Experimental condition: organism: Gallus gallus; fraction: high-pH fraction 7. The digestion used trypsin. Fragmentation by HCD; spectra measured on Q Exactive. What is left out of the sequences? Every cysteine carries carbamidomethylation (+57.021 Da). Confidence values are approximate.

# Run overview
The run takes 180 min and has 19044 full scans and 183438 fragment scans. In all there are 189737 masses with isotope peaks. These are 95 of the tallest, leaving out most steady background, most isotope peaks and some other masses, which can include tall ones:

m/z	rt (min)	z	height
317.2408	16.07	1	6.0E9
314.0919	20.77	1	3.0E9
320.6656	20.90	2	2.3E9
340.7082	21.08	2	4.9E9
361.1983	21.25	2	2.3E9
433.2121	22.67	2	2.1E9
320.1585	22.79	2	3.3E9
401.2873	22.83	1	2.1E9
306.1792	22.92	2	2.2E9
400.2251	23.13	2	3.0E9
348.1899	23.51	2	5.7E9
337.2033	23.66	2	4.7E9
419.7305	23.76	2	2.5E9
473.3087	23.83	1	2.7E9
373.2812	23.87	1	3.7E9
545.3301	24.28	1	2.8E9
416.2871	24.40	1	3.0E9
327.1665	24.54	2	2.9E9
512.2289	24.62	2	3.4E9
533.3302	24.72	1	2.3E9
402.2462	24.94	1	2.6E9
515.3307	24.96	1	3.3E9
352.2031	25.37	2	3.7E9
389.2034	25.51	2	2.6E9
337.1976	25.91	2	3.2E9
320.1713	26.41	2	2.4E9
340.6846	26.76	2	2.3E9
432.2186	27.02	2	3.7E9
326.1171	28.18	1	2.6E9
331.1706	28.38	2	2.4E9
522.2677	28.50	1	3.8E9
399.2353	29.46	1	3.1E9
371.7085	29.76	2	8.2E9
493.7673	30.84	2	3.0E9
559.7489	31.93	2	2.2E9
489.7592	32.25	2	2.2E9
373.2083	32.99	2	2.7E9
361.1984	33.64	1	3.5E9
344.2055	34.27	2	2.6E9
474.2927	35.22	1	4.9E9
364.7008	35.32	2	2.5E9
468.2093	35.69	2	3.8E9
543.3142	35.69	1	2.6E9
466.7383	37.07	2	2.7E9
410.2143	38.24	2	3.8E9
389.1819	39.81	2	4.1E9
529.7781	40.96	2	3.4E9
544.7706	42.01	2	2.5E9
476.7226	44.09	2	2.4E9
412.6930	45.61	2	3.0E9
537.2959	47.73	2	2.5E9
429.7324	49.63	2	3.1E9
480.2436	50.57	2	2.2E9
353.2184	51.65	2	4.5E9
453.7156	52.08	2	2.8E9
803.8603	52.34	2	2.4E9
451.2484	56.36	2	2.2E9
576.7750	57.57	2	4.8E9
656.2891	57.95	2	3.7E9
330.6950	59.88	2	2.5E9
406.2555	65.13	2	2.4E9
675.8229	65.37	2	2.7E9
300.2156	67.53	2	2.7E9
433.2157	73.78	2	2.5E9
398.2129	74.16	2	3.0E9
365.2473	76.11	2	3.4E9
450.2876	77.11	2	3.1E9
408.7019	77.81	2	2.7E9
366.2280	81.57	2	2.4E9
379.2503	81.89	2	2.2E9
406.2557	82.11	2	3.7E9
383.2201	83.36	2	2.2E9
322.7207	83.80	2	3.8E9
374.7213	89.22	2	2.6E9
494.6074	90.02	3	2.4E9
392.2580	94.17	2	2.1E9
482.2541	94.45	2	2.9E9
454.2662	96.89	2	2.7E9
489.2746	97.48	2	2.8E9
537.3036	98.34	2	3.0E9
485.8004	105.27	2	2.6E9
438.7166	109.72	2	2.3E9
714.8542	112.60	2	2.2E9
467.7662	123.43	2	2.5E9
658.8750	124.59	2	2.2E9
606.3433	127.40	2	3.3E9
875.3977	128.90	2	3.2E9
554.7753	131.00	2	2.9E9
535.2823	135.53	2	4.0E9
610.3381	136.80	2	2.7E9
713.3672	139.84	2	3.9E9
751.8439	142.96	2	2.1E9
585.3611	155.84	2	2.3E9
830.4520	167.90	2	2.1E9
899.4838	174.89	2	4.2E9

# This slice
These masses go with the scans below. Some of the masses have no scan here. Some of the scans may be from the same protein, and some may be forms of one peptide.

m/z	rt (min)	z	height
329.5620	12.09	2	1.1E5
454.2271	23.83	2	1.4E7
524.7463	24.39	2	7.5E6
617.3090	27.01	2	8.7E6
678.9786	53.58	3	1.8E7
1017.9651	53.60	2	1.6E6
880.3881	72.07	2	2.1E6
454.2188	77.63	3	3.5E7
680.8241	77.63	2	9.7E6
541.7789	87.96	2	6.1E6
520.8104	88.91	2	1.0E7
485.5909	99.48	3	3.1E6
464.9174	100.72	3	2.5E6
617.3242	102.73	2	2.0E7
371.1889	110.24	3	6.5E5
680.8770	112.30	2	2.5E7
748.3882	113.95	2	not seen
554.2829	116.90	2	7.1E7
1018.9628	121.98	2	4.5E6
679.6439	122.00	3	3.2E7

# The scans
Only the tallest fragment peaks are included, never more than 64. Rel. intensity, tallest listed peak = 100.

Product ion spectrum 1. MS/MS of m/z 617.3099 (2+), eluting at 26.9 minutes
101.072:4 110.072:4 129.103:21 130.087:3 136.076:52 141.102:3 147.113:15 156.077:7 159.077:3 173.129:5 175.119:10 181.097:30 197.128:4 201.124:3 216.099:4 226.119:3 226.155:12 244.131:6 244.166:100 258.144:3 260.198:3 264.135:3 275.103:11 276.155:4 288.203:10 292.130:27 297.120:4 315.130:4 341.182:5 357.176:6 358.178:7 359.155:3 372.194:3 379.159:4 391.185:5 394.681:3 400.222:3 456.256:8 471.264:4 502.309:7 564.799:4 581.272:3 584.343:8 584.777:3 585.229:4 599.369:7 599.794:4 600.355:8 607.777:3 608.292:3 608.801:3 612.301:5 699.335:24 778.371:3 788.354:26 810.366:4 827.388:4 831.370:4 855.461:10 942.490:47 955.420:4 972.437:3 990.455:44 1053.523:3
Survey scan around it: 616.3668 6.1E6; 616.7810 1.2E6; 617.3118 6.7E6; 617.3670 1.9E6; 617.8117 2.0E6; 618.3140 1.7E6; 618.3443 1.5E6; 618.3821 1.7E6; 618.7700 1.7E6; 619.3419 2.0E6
Top hit: YQSGVDKPDPK, probability 99%
From: Interferon regulatory factor 2 (IRF2, Q98925)
Ion assignments: 101.072 is Q immonium, 129.103 is y1-H2O, 130.087 is y1-NH3, 136.076 is Y immonium, 147.113 is y1, 216.099 is internal QS, 226.155 is y2-H2O, 244.131 is internal DK, 244.166 is y2, 264.135 is a2, 275.103 is b2-NH3, 292.130 is b2, 341.182 is y3-H2O, 359.155 is internal SGVD, 379.159 is b3, 400.222 is internal GVDK, 584.343 is y5, 608.801 is prec-NH3++, 778.371 is b7, 855.461 is y8, 942.490 is y9, 972.437 is b9-H2O, 990.455 is b9, 1053.523 is y10-NH3

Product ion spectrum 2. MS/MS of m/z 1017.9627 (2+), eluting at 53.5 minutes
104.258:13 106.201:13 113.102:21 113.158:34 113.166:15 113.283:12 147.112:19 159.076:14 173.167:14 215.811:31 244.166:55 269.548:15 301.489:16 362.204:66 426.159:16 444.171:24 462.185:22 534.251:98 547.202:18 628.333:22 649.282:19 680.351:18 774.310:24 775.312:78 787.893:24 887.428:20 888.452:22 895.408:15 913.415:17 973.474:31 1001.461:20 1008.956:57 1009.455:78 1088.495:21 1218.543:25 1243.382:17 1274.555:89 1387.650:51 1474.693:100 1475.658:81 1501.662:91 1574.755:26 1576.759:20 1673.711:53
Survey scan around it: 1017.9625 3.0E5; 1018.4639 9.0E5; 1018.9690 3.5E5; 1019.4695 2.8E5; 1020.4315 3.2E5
Top hit: SSASEVSLGEDRPADGDSQK, probability 99%
From: WD repeat-containing protein 81 (WDR81, A0A8V1ANI3)
Ion assignments: 147.112 is y1, 159.076 is internal SA, 362.204 is y3, 444.171 is b5-H2O, 462.185 is b5, 534.251 is y5, 649.282 is y6, 895.408 is y17++, 973.474 is y9, 1008.956 is prec-H2O++, 1009.455 is prec-NH3++, 1088.495 is y10, 1218.543 is b12, 1274.555 is y12, 1387.650 is y13, 1474.693 is y14, 1501.662 is b15, 1673.711 is b17

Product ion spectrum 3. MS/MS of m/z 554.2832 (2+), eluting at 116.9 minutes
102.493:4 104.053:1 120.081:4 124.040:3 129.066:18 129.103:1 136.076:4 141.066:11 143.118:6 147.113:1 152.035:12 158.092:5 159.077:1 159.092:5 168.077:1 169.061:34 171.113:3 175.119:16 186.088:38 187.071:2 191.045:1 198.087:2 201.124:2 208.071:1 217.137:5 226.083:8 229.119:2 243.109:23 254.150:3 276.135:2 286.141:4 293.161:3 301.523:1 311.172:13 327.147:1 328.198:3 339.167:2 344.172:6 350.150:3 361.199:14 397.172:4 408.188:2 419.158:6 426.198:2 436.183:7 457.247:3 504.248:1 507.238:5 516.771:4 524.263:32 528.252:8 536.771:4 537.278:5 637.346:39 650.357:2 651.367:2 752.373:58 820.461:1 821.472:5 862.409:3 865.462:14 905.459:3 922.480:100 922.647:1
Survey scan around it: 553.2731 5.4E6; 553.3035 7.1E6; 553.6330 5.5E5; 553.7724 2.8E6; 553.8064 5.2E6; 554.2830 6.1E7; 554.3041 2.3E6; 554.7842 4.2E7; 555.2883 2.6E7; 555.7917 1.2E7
Top hit: GQGLDIYWR, probability 98%
From: Geranylgeranyl pyrophosphate synthase (GGPS1, A0A1D5NWX3) (or a close relative)
Ion assignments: 136.076 is Y immonium, 143.118 is internal GL-CO, 158.092 is a2, 159.092 is W immonium, 168.077 is b2-H2O, 169.061 is b2-NH3, 171.113 is internal GL, 175.119 is y1, 186.088 is b2, 201.124 is internal LD-CO, 226.083 is b3-NH3, 229.119 is internal LD, 243.109 is b3, 286.141 is internal GLD, 339.167 is b4-NH3, 344.172 is y2-NH3, 350.150 is internal YW, 361.199 is y2, 507.238 is y3-NH3, 516.771 is y8-H2O++, 524.263 is y3, 637.346 is y4, 752.373 is y5, 865.462 is y6, 905.459 is y7-NH3, 922.480 is y7

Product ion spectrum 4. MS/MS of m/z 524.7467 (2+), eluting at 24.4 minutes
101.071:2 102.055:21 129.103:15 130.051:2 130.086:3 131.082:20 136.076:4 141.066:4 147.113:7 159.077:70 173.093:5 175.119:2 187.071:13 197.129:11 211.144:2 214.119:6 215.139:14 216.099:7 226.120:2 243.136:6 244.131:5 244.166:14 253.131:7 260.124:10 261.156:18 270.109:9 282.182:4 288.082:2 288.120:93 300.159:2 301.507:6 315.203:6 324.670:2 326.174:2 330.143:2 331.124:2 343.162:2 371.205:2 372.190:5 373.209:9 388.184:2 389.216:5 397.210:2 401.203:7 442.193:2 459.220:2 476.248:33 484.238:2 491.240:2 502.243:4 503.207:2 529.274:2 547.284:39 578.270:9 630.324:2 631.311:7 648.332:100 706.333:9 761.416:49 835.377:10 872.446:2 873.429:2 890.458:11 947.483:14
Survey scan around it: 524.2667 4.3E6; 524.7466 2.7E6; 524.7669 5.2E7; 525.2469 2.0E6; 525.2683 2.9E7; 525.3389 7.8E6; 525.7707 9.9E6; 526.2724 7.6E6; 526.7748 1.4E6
Top hit: VNEQSGAGMR, probability 90%
From: WD repeat-containing protein 81 (WDR81, A0A8V1ANI3)
Ion assignments: 101.071 is Q immonium, 102.055 is E immonium, 175.119 is y1, 214.119 is b2, 343.162 is b3, 491.240 is y5, 578.270 is y6, 706.333 is y7, 835.377 is y8

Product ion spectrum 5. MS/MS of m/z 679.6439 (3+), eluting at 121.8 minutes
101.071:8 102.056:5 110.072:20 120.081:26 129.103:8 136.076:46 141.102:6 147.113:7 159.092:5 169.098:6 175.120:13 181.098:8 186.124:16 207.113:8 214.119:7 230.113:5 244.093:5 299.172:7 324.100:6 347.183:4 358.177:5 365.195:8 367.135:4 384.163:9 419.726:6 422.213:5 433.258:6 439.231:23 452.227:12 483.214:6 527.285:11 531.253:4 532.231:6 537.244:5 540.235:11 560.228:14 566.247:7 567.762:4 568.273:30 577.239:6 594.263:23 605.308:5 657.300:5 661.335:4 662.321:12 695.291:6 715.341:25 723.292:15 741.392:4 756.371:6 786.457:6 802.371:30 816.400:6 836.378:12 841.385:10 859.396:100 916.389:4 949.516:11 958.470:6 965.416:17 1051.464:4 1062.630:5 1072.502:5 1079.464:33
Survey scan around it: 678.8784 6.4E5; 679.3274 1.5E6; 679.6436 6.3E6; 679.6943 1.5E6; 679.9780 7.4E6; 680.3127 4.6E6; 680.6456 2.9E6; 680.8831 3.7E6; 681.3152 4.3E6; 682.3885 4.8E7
Top hit: YCVHYLENVGSFEYTR, probability 99%
From: Geranylgeranyl pyrophosphate synthase (GGPS1, A0A1D5NWX3)
Ion assignments: 102.056 is E immonium, 110.072 is H immonium, 120.081 is F immonium, 136.076 is Y immonium, 175.120 is y1, 186.124 is internal NV-CO, 214.119 is internal NV, 244.093 is internal EN, 324.100 is b2, 358.177 is y5++, 439.231 is y3, 483.214 is b7++, 532.231 is a4, 540.235 is b8++, 560.228 is b4, 568.273 is y4, 715.341 is y5, 723.292 is b5, 802.371 is y6, 836.378 is b6, 841.385 is y7-H2O, 859.396 is y7, 958.470 is y8, 965.416 is b7, 1051.464 is a8, 1072.502 is y9, 1079.464 is b8

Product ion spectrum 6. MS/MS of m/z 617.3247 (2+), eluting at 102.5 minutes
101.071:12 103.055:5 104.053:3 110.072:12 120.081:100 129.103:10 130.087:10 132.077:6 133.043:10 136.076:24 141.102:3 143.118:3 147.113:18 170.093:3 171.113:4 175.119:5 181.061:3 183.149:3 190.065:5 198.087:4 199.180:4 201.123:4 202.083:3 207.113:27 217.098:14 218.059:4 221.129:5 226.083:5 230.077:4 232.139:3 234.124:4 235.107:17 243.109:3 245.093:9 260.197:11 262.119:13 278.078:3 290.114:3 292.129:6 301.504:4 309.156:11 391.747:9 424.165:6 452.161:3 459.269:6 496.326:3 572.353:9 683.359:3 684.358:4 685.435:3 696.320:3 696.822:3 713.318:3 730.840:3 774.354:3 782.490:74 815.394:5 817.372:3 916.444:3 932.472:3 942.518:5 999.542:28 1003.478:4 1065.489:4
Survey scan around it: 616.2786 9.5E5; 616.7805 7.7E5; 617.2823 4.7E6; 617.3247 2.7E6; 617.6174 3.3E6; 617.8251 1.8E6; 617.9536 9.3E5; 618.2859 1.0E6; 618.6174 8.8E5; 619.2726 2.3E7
Top hit: AYGCPILQVGR, probability 99%
From: WD repeat-containing protein 81 (WDR81, A0A8V1ANI3)
Ion assignments: 101.071 is Q immonium, 133.043 is C(cam) immonium, 136.076 is Y immonium, 175.119 is y1, 207.113 is a2, 217.098 is b2-H2O, 232.139 is y2, 235.107 is b2, 292.129 is b3, 391.747 is y7++, 424.165 is a4, 452.161 is b4, 459.269 is y4, 572.353 is y5, 685.435 is y6, 782.490 is y7, 942.518 is y8, 999.542 is y9

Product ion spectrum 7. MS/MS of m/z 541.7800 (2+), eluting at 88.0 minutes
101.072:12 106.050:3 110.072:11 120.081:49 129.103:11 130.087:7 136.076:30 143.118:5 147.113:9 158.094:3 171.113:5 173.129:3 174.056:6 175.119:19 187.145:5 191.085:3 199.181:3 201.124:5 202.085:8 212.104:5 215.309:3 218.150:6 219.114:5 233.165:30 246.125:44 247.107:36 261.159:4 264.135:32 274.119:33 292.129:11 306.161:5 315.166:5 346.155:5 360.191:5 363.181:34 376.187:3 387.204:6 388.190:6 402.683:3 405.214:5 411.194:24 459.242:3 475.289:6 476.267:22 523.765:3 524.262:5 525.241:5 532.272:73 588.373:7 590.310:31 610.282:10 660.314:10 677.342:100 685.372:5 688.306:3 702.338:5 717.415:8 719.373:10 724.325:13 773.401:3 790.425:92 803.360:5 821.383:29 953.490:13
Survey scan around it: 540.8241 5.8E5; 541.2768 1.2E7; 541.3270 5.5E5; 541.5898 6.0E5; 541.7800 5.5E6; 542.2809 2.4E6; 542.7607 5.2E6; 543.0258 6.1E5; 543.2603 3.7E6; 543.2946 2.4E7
Top hit: QYLSNLGMR at M+1, probability 99%
From: Interferon regulatory factor 2 (IRF2, Q98925)
Ion assignments: 101.072 is a1, 136.076 is Y immonium, 143.118 is internal LG-CO, 158.094 is y1-NH3, 171.113 is internal LG, 173.129 is internal LS-CO, 175.119 is y1, 201.124 is internal LS, 264.135 is a2, 274.119 is b2-H2O, 292.129 is b2, 306.161 is y2, 315.166 is internal LSN, 346.155 is y3-NH3, 363.181 is y3, 387.204 is b3-H2O, 388.190 is b3-NH3, 405.214 is b3, 459.242 is y4-NH3, 476.267 is y4, 532.272 is prec-H2O++, 590.310 is y5, 660.314 is y6-NH3, 677.342 is y6, 719.373 is b6, 773.401 is y7-NH3, 790.425 is y7, 953.490 is y8

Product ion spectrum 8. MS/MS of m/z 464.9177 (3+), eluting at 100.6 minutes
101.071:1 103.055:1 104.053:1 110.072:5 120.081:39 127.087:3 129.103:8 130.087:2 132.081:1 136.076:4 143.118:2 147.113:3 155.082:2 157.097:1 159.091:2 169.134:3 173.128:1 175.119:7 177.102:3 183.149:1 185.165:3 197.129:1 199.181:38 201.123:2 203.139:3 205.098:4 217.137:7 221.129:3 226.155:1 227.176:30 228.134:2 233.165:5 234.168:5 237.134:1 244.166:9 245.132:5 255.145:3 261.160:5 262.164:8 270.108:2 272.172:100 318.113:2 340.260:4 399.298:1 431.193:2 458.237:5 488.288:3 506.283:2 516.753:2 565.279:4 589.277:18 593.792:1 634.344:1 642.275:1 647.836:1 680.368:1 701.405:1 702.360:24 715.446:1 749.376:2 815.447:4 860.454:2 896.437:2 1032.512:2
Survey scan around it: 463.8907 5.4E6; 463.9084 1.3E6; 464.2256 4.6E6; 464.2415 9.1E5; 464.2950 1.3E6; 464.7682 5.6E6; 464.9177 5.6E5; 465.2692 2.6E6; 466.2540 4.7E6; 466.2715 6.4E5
Top hit: GVVQLFDQPHPR, probability 99%
From: WD repeat-containing protein 81 (WDR81, A0A8V1ANI3)
Ion assignments: 101.071 is Q immonium, 110.072 is H immonium, 120.081 is F immonium, 129.103 is a2, 157.097 is b2, 175.119 is y1, 228.134 is internal VQ, 233.165 is internal LF-CO, 245.132 is y4-NH3++, 255.145 is y2-NH3, 261.160 is internal LF, 272.172 is y2, 488.288 is internal VQLF, 506.283 is y4, 634.344 is y5, 749.376 is y6, 896.437 is y7

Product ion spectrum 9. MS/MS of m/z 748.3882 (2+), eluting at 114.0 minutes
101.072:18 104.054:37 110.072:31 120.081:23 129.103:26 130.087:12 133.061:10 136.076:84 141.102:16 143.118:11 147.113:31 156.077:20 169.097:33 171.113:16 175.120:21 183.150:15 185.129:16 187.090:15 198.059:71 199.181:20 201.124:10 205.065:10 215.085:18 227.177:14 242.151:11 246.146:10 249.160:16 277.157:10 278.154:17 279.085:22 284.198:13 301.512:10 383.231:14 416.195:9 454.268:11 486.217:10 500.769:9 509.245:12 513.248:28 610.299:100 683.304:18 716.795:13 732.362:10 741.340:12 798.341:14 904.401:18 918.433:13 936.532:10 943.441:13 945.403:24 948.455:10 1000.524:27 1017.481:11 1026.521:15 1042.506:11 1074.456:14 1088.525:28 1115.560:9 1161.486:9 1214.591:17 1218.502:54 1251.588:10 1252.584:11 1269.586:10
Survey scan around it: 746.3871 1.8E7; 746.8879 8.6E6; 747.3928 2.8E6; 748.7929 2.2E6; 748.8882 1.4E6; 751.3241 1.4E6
Top hit: APITAVTTMPPPYH, probability 99%
From: WD repeat-containing protein 81 (WDR81, A0A8V1ANI3)
Ion assignments: 104.054 is M immonium, 110.072 is H immonium, 136.076 is Y immonium, 141.102 is a2, 156.077 is y1, 169.097 is b2, 383.231 is b4, 416.195 is y3, 454.268 is b5, 513.248 is y4, 610.299 is y5, 741.340 is y6, 943.441 is y8, 1042.506 is y9, 1214.591 is y11

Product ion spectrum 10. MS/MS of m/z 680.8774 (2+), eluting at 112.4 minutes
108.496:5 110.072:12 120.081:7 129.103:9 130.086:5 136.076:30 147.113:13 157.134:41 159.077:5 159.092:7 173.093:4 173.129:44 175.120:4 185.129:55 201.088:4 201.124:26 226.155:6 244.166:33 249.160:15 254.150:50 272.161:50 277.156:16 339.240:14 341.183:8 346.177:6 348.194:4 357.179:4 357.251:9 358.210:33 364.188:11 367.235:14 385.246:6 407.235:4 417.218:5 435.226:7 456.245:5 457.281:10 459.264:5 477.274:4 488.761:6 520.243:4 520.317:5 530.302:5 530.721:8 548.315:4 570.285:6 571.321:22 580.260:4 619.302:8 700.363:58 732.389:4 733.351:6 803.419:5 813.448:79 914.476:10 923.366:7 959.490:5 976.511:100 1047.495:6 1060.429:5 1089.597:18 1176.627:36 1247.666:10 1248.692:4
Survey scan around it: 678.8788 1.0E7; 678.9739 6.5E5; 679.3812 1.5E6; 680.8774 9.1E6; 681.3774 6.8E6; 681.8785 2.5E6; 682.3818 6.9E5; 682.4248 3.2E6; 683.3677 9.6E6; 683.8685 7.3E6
Top hit: LASLYLENVNPK, probability 99%
From: WD repeat-containing protein 81 (WDR81, A0A8V1ANI3)
Ion assignments: 129.103 is y1-H2O, 130.086 is y1-NH3, 136.076 is Y immonium, 147.113 is y1, 157.134 is a2, 159.077 is internal AS, 173.129 is internal SL-CO, 185.129 is b2, 201.124 is internal SL, 226.155 is y2-H2O, 244.166 is y2, 249.160 is internal LY-CO, 254.150 is b3-H2O, 272.161 is b3, 277.156 is internal LY, 341.183 is y3-NH3, 346.177 is internal SLY-H2O, 357.179 is internal LEN, 357.251 is a4, 358.210 is y3, 364.188 is internal SLY, 367.235 is b4-H2O, 385.246 is b4, 435.226 is internal ASLY, 456.245 is internal LENV, 457.281 is y4, 477.274 is internal SLYL, 488.761 is y8++, 520.243 is internal YLEN, 520.317 is a5, 530.302 is b5-H2O, 548.315 is b5, 571.321 is y5, 700.363 is y6, 813.448 is y7, 959.490 is y8-NH3, 976.511 is y8, 1089.597 is y9, 1176.627 is y10, 1247.666 is y11

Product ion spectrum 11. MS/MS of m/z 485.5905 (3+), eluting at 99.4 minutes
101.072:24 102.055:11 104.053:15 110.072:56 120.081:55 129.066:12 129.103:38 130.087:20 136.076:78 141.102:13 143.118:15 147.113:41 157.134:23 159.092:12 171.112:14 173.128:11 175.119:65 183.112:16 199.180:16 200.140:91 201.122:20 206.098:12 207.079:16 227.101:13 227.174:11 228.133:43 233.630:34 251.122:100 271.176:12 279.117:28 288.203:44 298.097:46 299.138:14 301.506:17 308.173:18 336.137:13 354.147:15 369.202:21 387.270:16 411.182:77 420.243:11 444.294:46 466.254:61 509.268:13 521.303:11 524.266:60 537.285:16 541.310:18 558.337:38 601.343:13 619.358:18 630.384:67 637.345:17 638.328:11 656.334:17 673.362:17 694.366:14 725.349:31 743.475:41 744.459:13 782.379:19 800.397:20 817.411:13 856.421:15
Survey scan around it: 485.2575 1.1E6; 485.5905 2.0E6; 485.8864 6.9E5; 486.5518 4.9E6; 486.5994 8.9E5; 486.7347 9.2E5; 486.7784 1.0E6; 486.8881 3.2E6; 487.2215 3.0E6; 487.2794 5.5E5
Top hit: CHLLLGSDNGVIR at M+1, probability 99%
From: WD repeat-containing protein 81 (WDR81, A0A8V1ANI3)
Ion assignments: 110.072 is H immonium, 175.119 is y1, 271.176 is y2-NH3, 288.203 is y2, 298.097 is b2, 387.270 is y3, 411.182 is b3, 444.294 is y4, 524.266 is b4, 541.310 is y5-NH3, 558.337 is y5, 637.345 is b5, 656.334 is y6-NH3, 673.362 is y6, 694.366 is b6, 800.397 is y8-NH3, 817.411 is y8

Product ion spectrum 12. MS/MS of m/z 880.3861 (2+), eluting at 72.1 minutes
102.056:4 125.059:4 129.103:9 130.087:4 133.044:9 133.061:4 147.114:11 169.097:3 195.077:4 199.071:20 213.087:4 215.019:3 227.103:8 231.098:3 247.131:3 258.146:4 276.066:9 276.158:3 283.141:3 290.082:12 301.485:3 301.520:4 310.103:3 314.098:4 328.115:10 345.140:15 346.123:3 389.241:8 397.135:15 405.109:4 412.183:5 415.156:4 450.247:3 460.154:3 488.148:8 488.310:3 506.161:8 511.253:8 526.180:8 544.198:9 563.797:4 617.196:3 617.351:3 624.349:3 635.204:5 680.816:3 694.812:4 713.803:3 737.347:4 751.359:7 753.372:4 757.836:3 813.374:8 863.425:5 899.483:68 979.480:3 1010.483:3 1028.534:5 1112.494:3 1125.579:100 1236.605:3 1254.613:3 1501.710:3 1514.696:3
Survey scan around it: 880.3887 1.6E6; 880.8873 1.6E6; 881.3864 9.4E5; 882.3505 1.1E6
Top hit: ETDCEPEPGQEVLEK, probability 99%
From: Protein phosphatase 1 regulatory subunit 26 (A0A8V1A9Q8)
Ion assignments: 102.056 is a1, 129.103 is y1-H2O, 130.087 is y1-NH3, 133.044 is C(cam) immonium, 147.114 is y1, 213.087 is b2-H2O, 227.103 is internal EP, 231.098 is b2, 258.146 is y2-H2O, 276.066 is internal DC, 276.158 is y2, 283.141 is internal PGQ, 290.082 is internal CE, 328.115 is b3-H2O, 346.123 is b3, 389.241 is y3, 405.109 is internal DCE, 412.183 is internal EPGQ, 450.247 is y8++, 488.148 is b4-H2O, 488.310 is y4, 506.161 is b4, 511.253 is internal PGQEV, 617.196 is b5-H2O, 617.351 is y5, 635.204 is b5, 899.483 is y8, 1028.534 is y9, 1125.579 is y10, 1236.605 is y11-H2O, 1254.613 is y11

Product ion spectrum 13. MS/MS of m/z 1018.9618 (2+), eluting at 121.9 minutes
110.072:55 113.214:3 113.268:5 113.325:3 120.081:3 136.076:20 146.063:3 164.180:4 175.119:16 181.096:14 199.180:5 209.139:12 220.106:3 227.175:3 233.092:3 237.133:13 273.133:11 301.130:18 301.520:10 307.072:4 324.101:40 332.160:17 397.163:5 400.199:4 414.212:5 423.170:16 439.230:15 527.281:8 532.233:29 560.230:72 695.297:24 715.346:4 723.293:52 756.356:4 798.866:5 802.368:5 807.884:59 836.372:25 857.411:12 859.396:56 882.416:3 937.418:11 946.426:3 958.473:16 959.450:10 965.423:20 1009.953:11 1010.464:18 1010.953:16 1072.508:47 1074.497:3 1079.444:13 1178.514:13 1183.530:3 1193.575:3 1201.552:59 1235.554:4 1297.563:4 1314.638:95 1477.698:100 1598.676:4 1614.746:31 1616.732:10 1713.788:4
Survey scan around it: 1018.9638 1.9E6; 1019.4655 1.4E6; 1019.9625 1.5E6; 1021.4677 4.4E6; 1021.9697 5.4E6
The same neutral mass as scan 5, in a different charge state and at about the same time. Recurring here: that scan's b7, y1, y3, y5, y6, y7, y8 and y9.
Top hit: YCVHYLENVGSFEYTR, probability 99%
From: Geranylgeranyl pyrophosphate synthase (GGPS1, A0A1D5NWX3)
Ion assignments: 110.072 is H immonium, 120.081 is F immonium, 136.076 is Y immonium, 175.119 is y1, 209.139 is internal VH-CO, 237.133 is internal VH, 273.133 is internal HY-CO, 301.130 is internal HY, 324.101 is b2, 397.163 is internal CVH, 400.199 is internal VHY, 414.212 is internal HYL, 423.170 is b3, 439.230 is y3, 532.233 is a4, 560.230 is b4, 695.297 is a5, 715.346 is y5, 723.293 is b5, 798.866 is y13-H2O++, 802.368 is y6, 807.884 is y13++, 836.372 is b6, 857.411 is y14++, 859.396 is y7, 937.418 is y15++, 958.473 is y8, 965.423 is b7, 1009.953 is prec-H2O++, 1010.464 is prec-NH3++, 1072.508 is y9, 1178.514 is b9, 1183.530 is y10-H2O, 1201.552 is y10, 1235.554 is b10, 1314.638 is y11, 1477.698 is y12, 1598.676 is b13, 1614.746 is y13

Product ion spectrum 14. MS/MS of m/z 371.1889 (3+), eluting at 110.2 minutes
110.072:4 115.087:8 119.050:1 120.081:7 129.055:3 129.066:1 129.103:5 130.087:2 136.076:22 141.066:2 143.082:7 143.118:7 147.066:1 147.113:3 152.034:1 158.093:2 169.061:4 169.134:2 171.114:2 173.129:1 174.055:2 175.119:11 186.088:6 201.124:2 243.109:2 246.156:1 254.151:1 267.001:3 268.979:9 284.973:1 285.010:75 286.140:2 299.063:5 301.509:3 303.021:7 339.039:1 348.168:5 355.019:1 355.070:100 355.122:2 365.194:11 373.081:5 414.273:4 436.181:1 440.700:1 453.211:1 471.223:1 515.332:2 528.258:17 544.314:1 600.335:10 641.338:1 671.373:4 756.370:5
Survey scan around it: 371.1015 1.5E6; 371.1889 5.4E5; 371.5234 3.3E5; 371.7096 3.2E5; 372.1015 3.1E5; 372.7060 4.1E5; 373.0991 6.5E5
Against scan 3, the neutral mass is about 3.99 Da heavier. The peaks in common include scan 3's b2, b3 and y1. Moved by the same mass: that scan's y2 to 365.194, y3 to 528.258, y4 to 641.338, y5 to 756.370.
Top hit: GQGLDIYW[Trp->Kynurenin]R, probability 90%
From: Geranylgeranyl pyrophosphate synthase (GGPS1, A0A1D5NWX3) (or a close relative)
Ion assignments: 136.076 is Y immonium, 158.093 is a2, 169.061 is b2-NH3, 175.119 is y1, 186.088 is b2, 243.109 is b3, 286.140 is internal GLD, 348.168 is y2-NH3, 365.194 is y2, 453.211 is b5-H2O, 471.223 is b5, 528.258 is y3, 641.338 is y4, 756.370 is y5

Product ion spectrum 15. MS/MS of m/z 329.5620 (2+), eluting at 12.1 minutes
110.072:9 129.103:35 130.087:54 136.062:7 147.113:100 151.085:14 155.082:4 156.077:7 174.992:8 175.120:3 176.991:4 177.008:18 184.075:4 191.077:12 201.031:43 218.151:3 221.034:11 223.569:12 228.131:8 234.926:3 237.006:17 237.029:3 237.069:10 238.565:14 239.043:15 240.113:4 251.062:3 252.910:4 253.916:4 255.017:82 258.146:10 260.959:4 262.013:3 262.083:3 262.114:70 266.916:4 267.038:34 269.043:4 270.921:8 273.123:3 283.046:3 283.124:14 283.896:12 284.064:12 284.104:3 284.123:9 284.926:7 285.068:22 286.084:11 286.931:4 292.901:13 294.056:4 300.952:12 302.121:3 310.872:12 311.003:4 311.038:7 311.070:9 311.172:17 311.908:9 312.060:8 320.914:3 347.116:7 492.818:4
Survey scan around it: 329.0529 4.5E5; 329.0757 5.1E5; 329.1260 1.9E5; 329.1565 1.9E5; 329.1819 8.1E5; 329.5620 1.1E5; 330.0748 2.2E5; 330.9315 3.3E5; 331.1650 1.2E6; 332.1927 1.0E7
Top hit: no peptide assigned

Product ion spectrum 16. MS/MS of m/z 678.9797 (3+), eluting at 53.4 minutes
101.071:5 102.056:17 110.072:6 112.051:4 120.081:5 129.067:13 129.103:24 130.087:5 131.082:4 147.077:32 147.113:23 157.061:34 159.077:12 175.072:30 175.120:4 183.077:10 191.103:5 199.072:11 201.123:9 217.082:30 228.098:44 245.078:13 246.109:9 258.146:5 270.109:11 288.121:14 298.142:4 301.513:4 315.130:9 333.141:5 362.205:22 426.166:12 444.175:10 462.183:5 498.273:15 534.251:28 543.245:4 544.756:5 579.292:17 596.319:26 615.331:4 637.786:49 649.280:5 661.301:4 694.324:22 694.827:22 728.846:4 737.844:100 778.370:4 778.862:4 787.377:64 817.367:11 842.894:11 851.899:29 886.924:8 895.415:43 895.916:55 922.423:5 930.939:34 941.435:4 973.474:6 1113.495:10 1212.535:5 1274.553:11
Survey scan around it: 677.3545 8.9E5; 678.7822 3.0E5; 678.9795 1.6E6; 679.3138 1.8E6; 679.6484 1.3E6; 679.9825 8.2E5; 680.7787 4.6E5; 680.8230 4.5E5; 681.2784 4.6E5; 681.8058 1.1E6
The same neutral mass as scan 2, in a different charge state and at about the same time. Shared peaks include that scan's b5, y1, y3, y5, y6, y9, y12 and y17++.
Top hit: SSASEVSLGEDRPADGDSQK, probability 99%
From: WD repeat-containing protein 81 (WDR81, A0A8V1ANI3)
Ion assignments: 101.071 is Q immonium, 102.056 is E immonium, 129.103 is y1-H2O, 130.087 is y1-NH3, 131.082 is internal SA-CO, 147.077 is a2, 147.113 is y1, 157.061 is b2-H2O, 159.077 is internal SA, 175.072 is b2, 199.072 is internal SE-H2O, 201.123 is internal SL, 217.082 is internal SE, 228.098 is b3-H2O, 245.078 is internal ED, 246.109 is b3, 258.146 is y2-NH3, 270.109 is internal ASE-H2O, 288.121 is internal ASE, 315.130 is b4-H2O, 333.141 is b4, 362.205 is y3, 444.175 is b5-H2O, 462.183 is b5, 534.251 is y5, 543.245 is b6-H2O, 544.756 is y10++, 637.786 is y12++, 649.280 is y6, 694.324 is y13++, 694.827 is y13++ isotope, 728.846 is y14-H2O++, 737.844 is y14++, 778.370 is y15-H2O++, 778.862 is y15-NH3++, 787.377 is y15++, 817.367 is y8, 842.894 is y16-H2O++, 851.899 is y16++, 895.415 is y17++, 895.916 is y17++ isotope, 922.423 is y18-NH3++, 930.939 is y18++, 973.474 is y9, 1274.553 is y12

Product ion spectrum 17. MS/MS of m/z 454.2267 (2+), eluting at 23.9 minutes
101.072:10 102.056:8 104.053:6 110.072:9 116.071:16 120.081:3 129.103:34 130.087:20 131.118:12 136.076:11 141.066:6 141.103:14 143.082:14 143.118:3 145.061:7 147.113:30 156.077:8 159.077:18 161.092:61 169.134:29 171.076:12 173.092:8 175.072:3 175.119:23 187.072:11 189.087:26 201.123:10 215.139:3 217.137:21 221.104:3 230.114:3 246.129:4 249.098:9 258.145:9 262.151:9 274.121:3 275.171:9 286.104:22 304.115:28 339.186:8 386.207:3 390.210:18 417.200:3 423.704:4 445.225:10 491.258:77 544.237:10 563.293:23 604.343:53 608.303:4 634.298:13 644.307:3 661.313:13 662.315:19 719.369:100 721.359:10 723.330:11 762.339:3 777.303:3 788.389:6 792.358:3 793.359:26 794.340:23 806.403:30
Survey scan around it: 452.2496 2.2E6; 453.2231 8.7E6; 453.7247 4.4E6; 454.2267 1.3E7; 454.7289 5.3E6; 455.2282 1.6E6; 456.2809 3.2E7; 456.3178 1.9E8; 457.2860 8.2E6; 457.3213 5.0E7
Top hit: TSDITQSR, probability 99%
From: Interferon regulatory factor 2 (IRF2, Q98925)
Ion assignments: 101.072 is Q immonium, 161.092 is a2, 171.076 is b2-H2O, 175.119 is y1, 189.087 is b2, 215.139 is internal IT, 230.114 is internal TQ, 246.129 is y4++, 262.151 is y2, 286.104 is b3-H2O, 304.115 is b3, 390.210 is y3, 417.200 is b4, 445.225 is prec-H2O++, 491.258 is y4, 604.343 is y5, 719.369 is y6, 788.389 is y7-H2O, 806.403 is y7

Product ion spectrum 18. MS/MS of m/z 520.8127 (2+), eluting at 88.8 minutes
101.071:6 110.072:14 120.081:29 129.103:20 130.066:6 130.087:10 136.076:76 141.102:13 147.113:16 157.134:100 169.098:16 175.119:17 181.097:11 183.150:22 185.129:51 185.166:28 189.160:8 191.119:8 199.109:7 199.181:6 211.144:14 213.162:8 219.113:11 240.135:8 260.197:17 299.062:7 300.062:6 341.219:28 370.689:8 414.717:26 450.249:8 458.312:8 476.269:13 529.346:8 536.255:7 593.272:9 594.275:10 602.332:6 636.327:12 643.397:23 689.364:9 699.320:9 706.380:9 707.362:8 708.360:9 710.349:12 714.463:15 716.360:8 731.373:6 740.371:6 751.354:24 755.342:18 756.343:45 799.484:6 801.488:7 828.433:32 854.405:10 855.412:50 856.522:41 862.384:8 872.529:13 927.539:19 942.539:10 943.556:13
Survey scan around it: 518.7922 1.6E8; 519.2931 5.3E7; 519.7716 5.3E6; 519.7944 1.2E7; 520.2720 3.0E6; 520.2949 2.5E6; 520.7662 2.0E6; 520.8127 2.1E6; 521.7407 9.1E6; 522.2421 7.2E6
Top hit: LAGGVNAGLIR, probability 95%
From: WD repeat-containing protein 81 (WDR81, A0A8V1ANI3)
Ion assignments: 157.134 is a2, 175.119 is y1, 185.129 is b2, 458.312 is y4, 529.346 is y5, 643.397 is y6, 799.484 is y8, 927.539 is y10

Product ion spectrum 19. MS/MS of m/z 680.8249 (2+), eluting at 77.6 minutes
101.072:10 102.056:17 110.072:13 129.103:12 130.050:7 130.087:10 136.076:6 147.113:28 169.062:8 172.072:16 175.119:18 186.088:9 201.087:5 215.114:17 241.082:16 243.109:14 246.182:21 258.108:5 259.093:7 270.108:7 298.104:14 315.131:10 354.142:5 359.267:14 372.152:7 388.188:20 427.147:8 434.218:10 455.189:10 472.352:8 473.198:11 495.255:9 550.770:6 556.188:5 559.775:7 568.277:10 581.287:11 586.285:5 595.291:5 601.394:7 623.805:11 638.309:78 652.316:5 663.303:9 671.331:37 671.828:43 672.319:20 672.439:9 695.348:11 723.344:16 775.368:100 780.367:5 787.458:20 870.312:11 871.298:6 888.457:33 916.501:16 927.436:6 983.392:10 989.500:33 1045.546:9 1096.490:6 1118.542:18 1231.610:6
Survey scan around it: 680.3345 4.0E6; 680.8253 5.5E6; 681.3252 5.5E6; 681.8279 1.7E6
Top hit: GGGAETLHGFMQR, probability 99%
From: WD repeat-containing protein 81 (WDR81, A0A8V1ANI3)
Ion assignments: 101.072 is Q immonium, 102.056 is E immonium, 110.072 is H immonium, 172.072 is b3, 175.119 is y1, 186.088 is internal GGA, 201.087 is internal AE, 215.114 is a4, 243.109 is b4, 258.108 is internal GAE, 315.131 is internal GGAE, 354.142 is b5-H2O, 372.152 is b5, 388.188 is y6++, 434.218 is y3, 455.189 is b6-H2O, 473.198 is b6, 495.255 is y8++, 550.770 is y9-H2O++, 559.775 is y9++, 568.277 is b7-H2O, 581.287 is y4, 586.285 is b7, 595.291 is y10++, 623.805 is y11++, 638.309 is y5, 652.316 is y12++, 672.319 is prec-NH3++, 695.348 is a8, 723.344 is b8, 775.368 is y6, 780.367 is b9, 888.457 is y7, 927.436 is b10, 989.500 is y8, 1118.542 is y9

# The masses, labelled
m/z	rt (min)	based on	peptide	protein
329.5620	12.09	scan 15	unknown	-
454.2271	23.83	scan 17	TSDITQSR	IRF2
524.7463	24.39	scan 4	VNEQSGAGMR	WDR81
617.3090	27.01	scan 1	YQSGVDKPDPK	IRF2
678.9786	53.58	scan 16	SSASEVSLGEDRPADGDSQK	WDR81
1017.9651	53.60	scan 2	SSASEVSLGEDRPADGDSQK	WDR81
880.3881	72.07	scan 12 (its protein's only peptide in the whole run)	ETDCEPEPGQEVLEK	Protein phosphatase 1 regulatory subunit 26 (A0A8V1A9Q8) (rests on one peptide)
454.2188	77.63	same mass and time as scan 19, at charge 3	GGGAETLHGFMQR	WDR81
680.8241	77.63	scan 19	GGGAETLHGFMQR	WDR81
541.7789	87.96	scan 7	QYLSNLGMR at M+1	IRF2
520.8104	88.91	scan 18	LAGGVNAGLIR	WDR81
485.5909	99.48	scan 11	CHLLLGSDNGVIR at M+1	WDR81
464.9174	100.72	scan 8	GVVQLFDQPHPR	WDR81
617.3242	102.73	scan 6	AYGCPILQVGR	WDR81
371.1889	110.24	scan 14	GQGLDIYW[Trp->Kynurenin]R	GGPS1 (or a close relative)
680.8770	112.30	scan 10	LASLYLENVNPK	WDR81
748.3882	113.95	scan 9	APITAVTTMPPPYH	WDR81
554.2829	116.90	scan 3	GQGLDIYWR	GGPS1 (or a close relative)
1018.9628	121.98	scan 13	YCVHYLENVGSFEYTR	GGPS1
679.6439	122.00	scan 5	YCVHYLENVGSFEYTR	GGPS1

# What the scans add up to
- Scans 1, 7 and 17: 3 peptides of Interferon regulatory factor 2 (IRF2, Q98925). These scans cover residues 65-75, 259-267 and 337-344 of its 348 residues.
- Scans 2, 4, 6, 8, 9, 10, 11, 16, 18 and 19: 9 peptides of WD repeat-containing protein 81 (WDR81, A0A8V1ANI3). These scans cover residues 136-148, 191-201, 327-336, 582-593, 1114-1133, 1513-1524, 1743-1756, 1783-1793 and 1931-1943 of its 1946 residues.
- Scans 3, 5, 13 and 14: 2 peptides of Geranylgeranyl pyrophosphate synthase (GGPS1, A0A1D5NWX3). These scans cover residues 124-132 and 245-260 of its 299 residues. 1 of the peptides could also come from a close relative.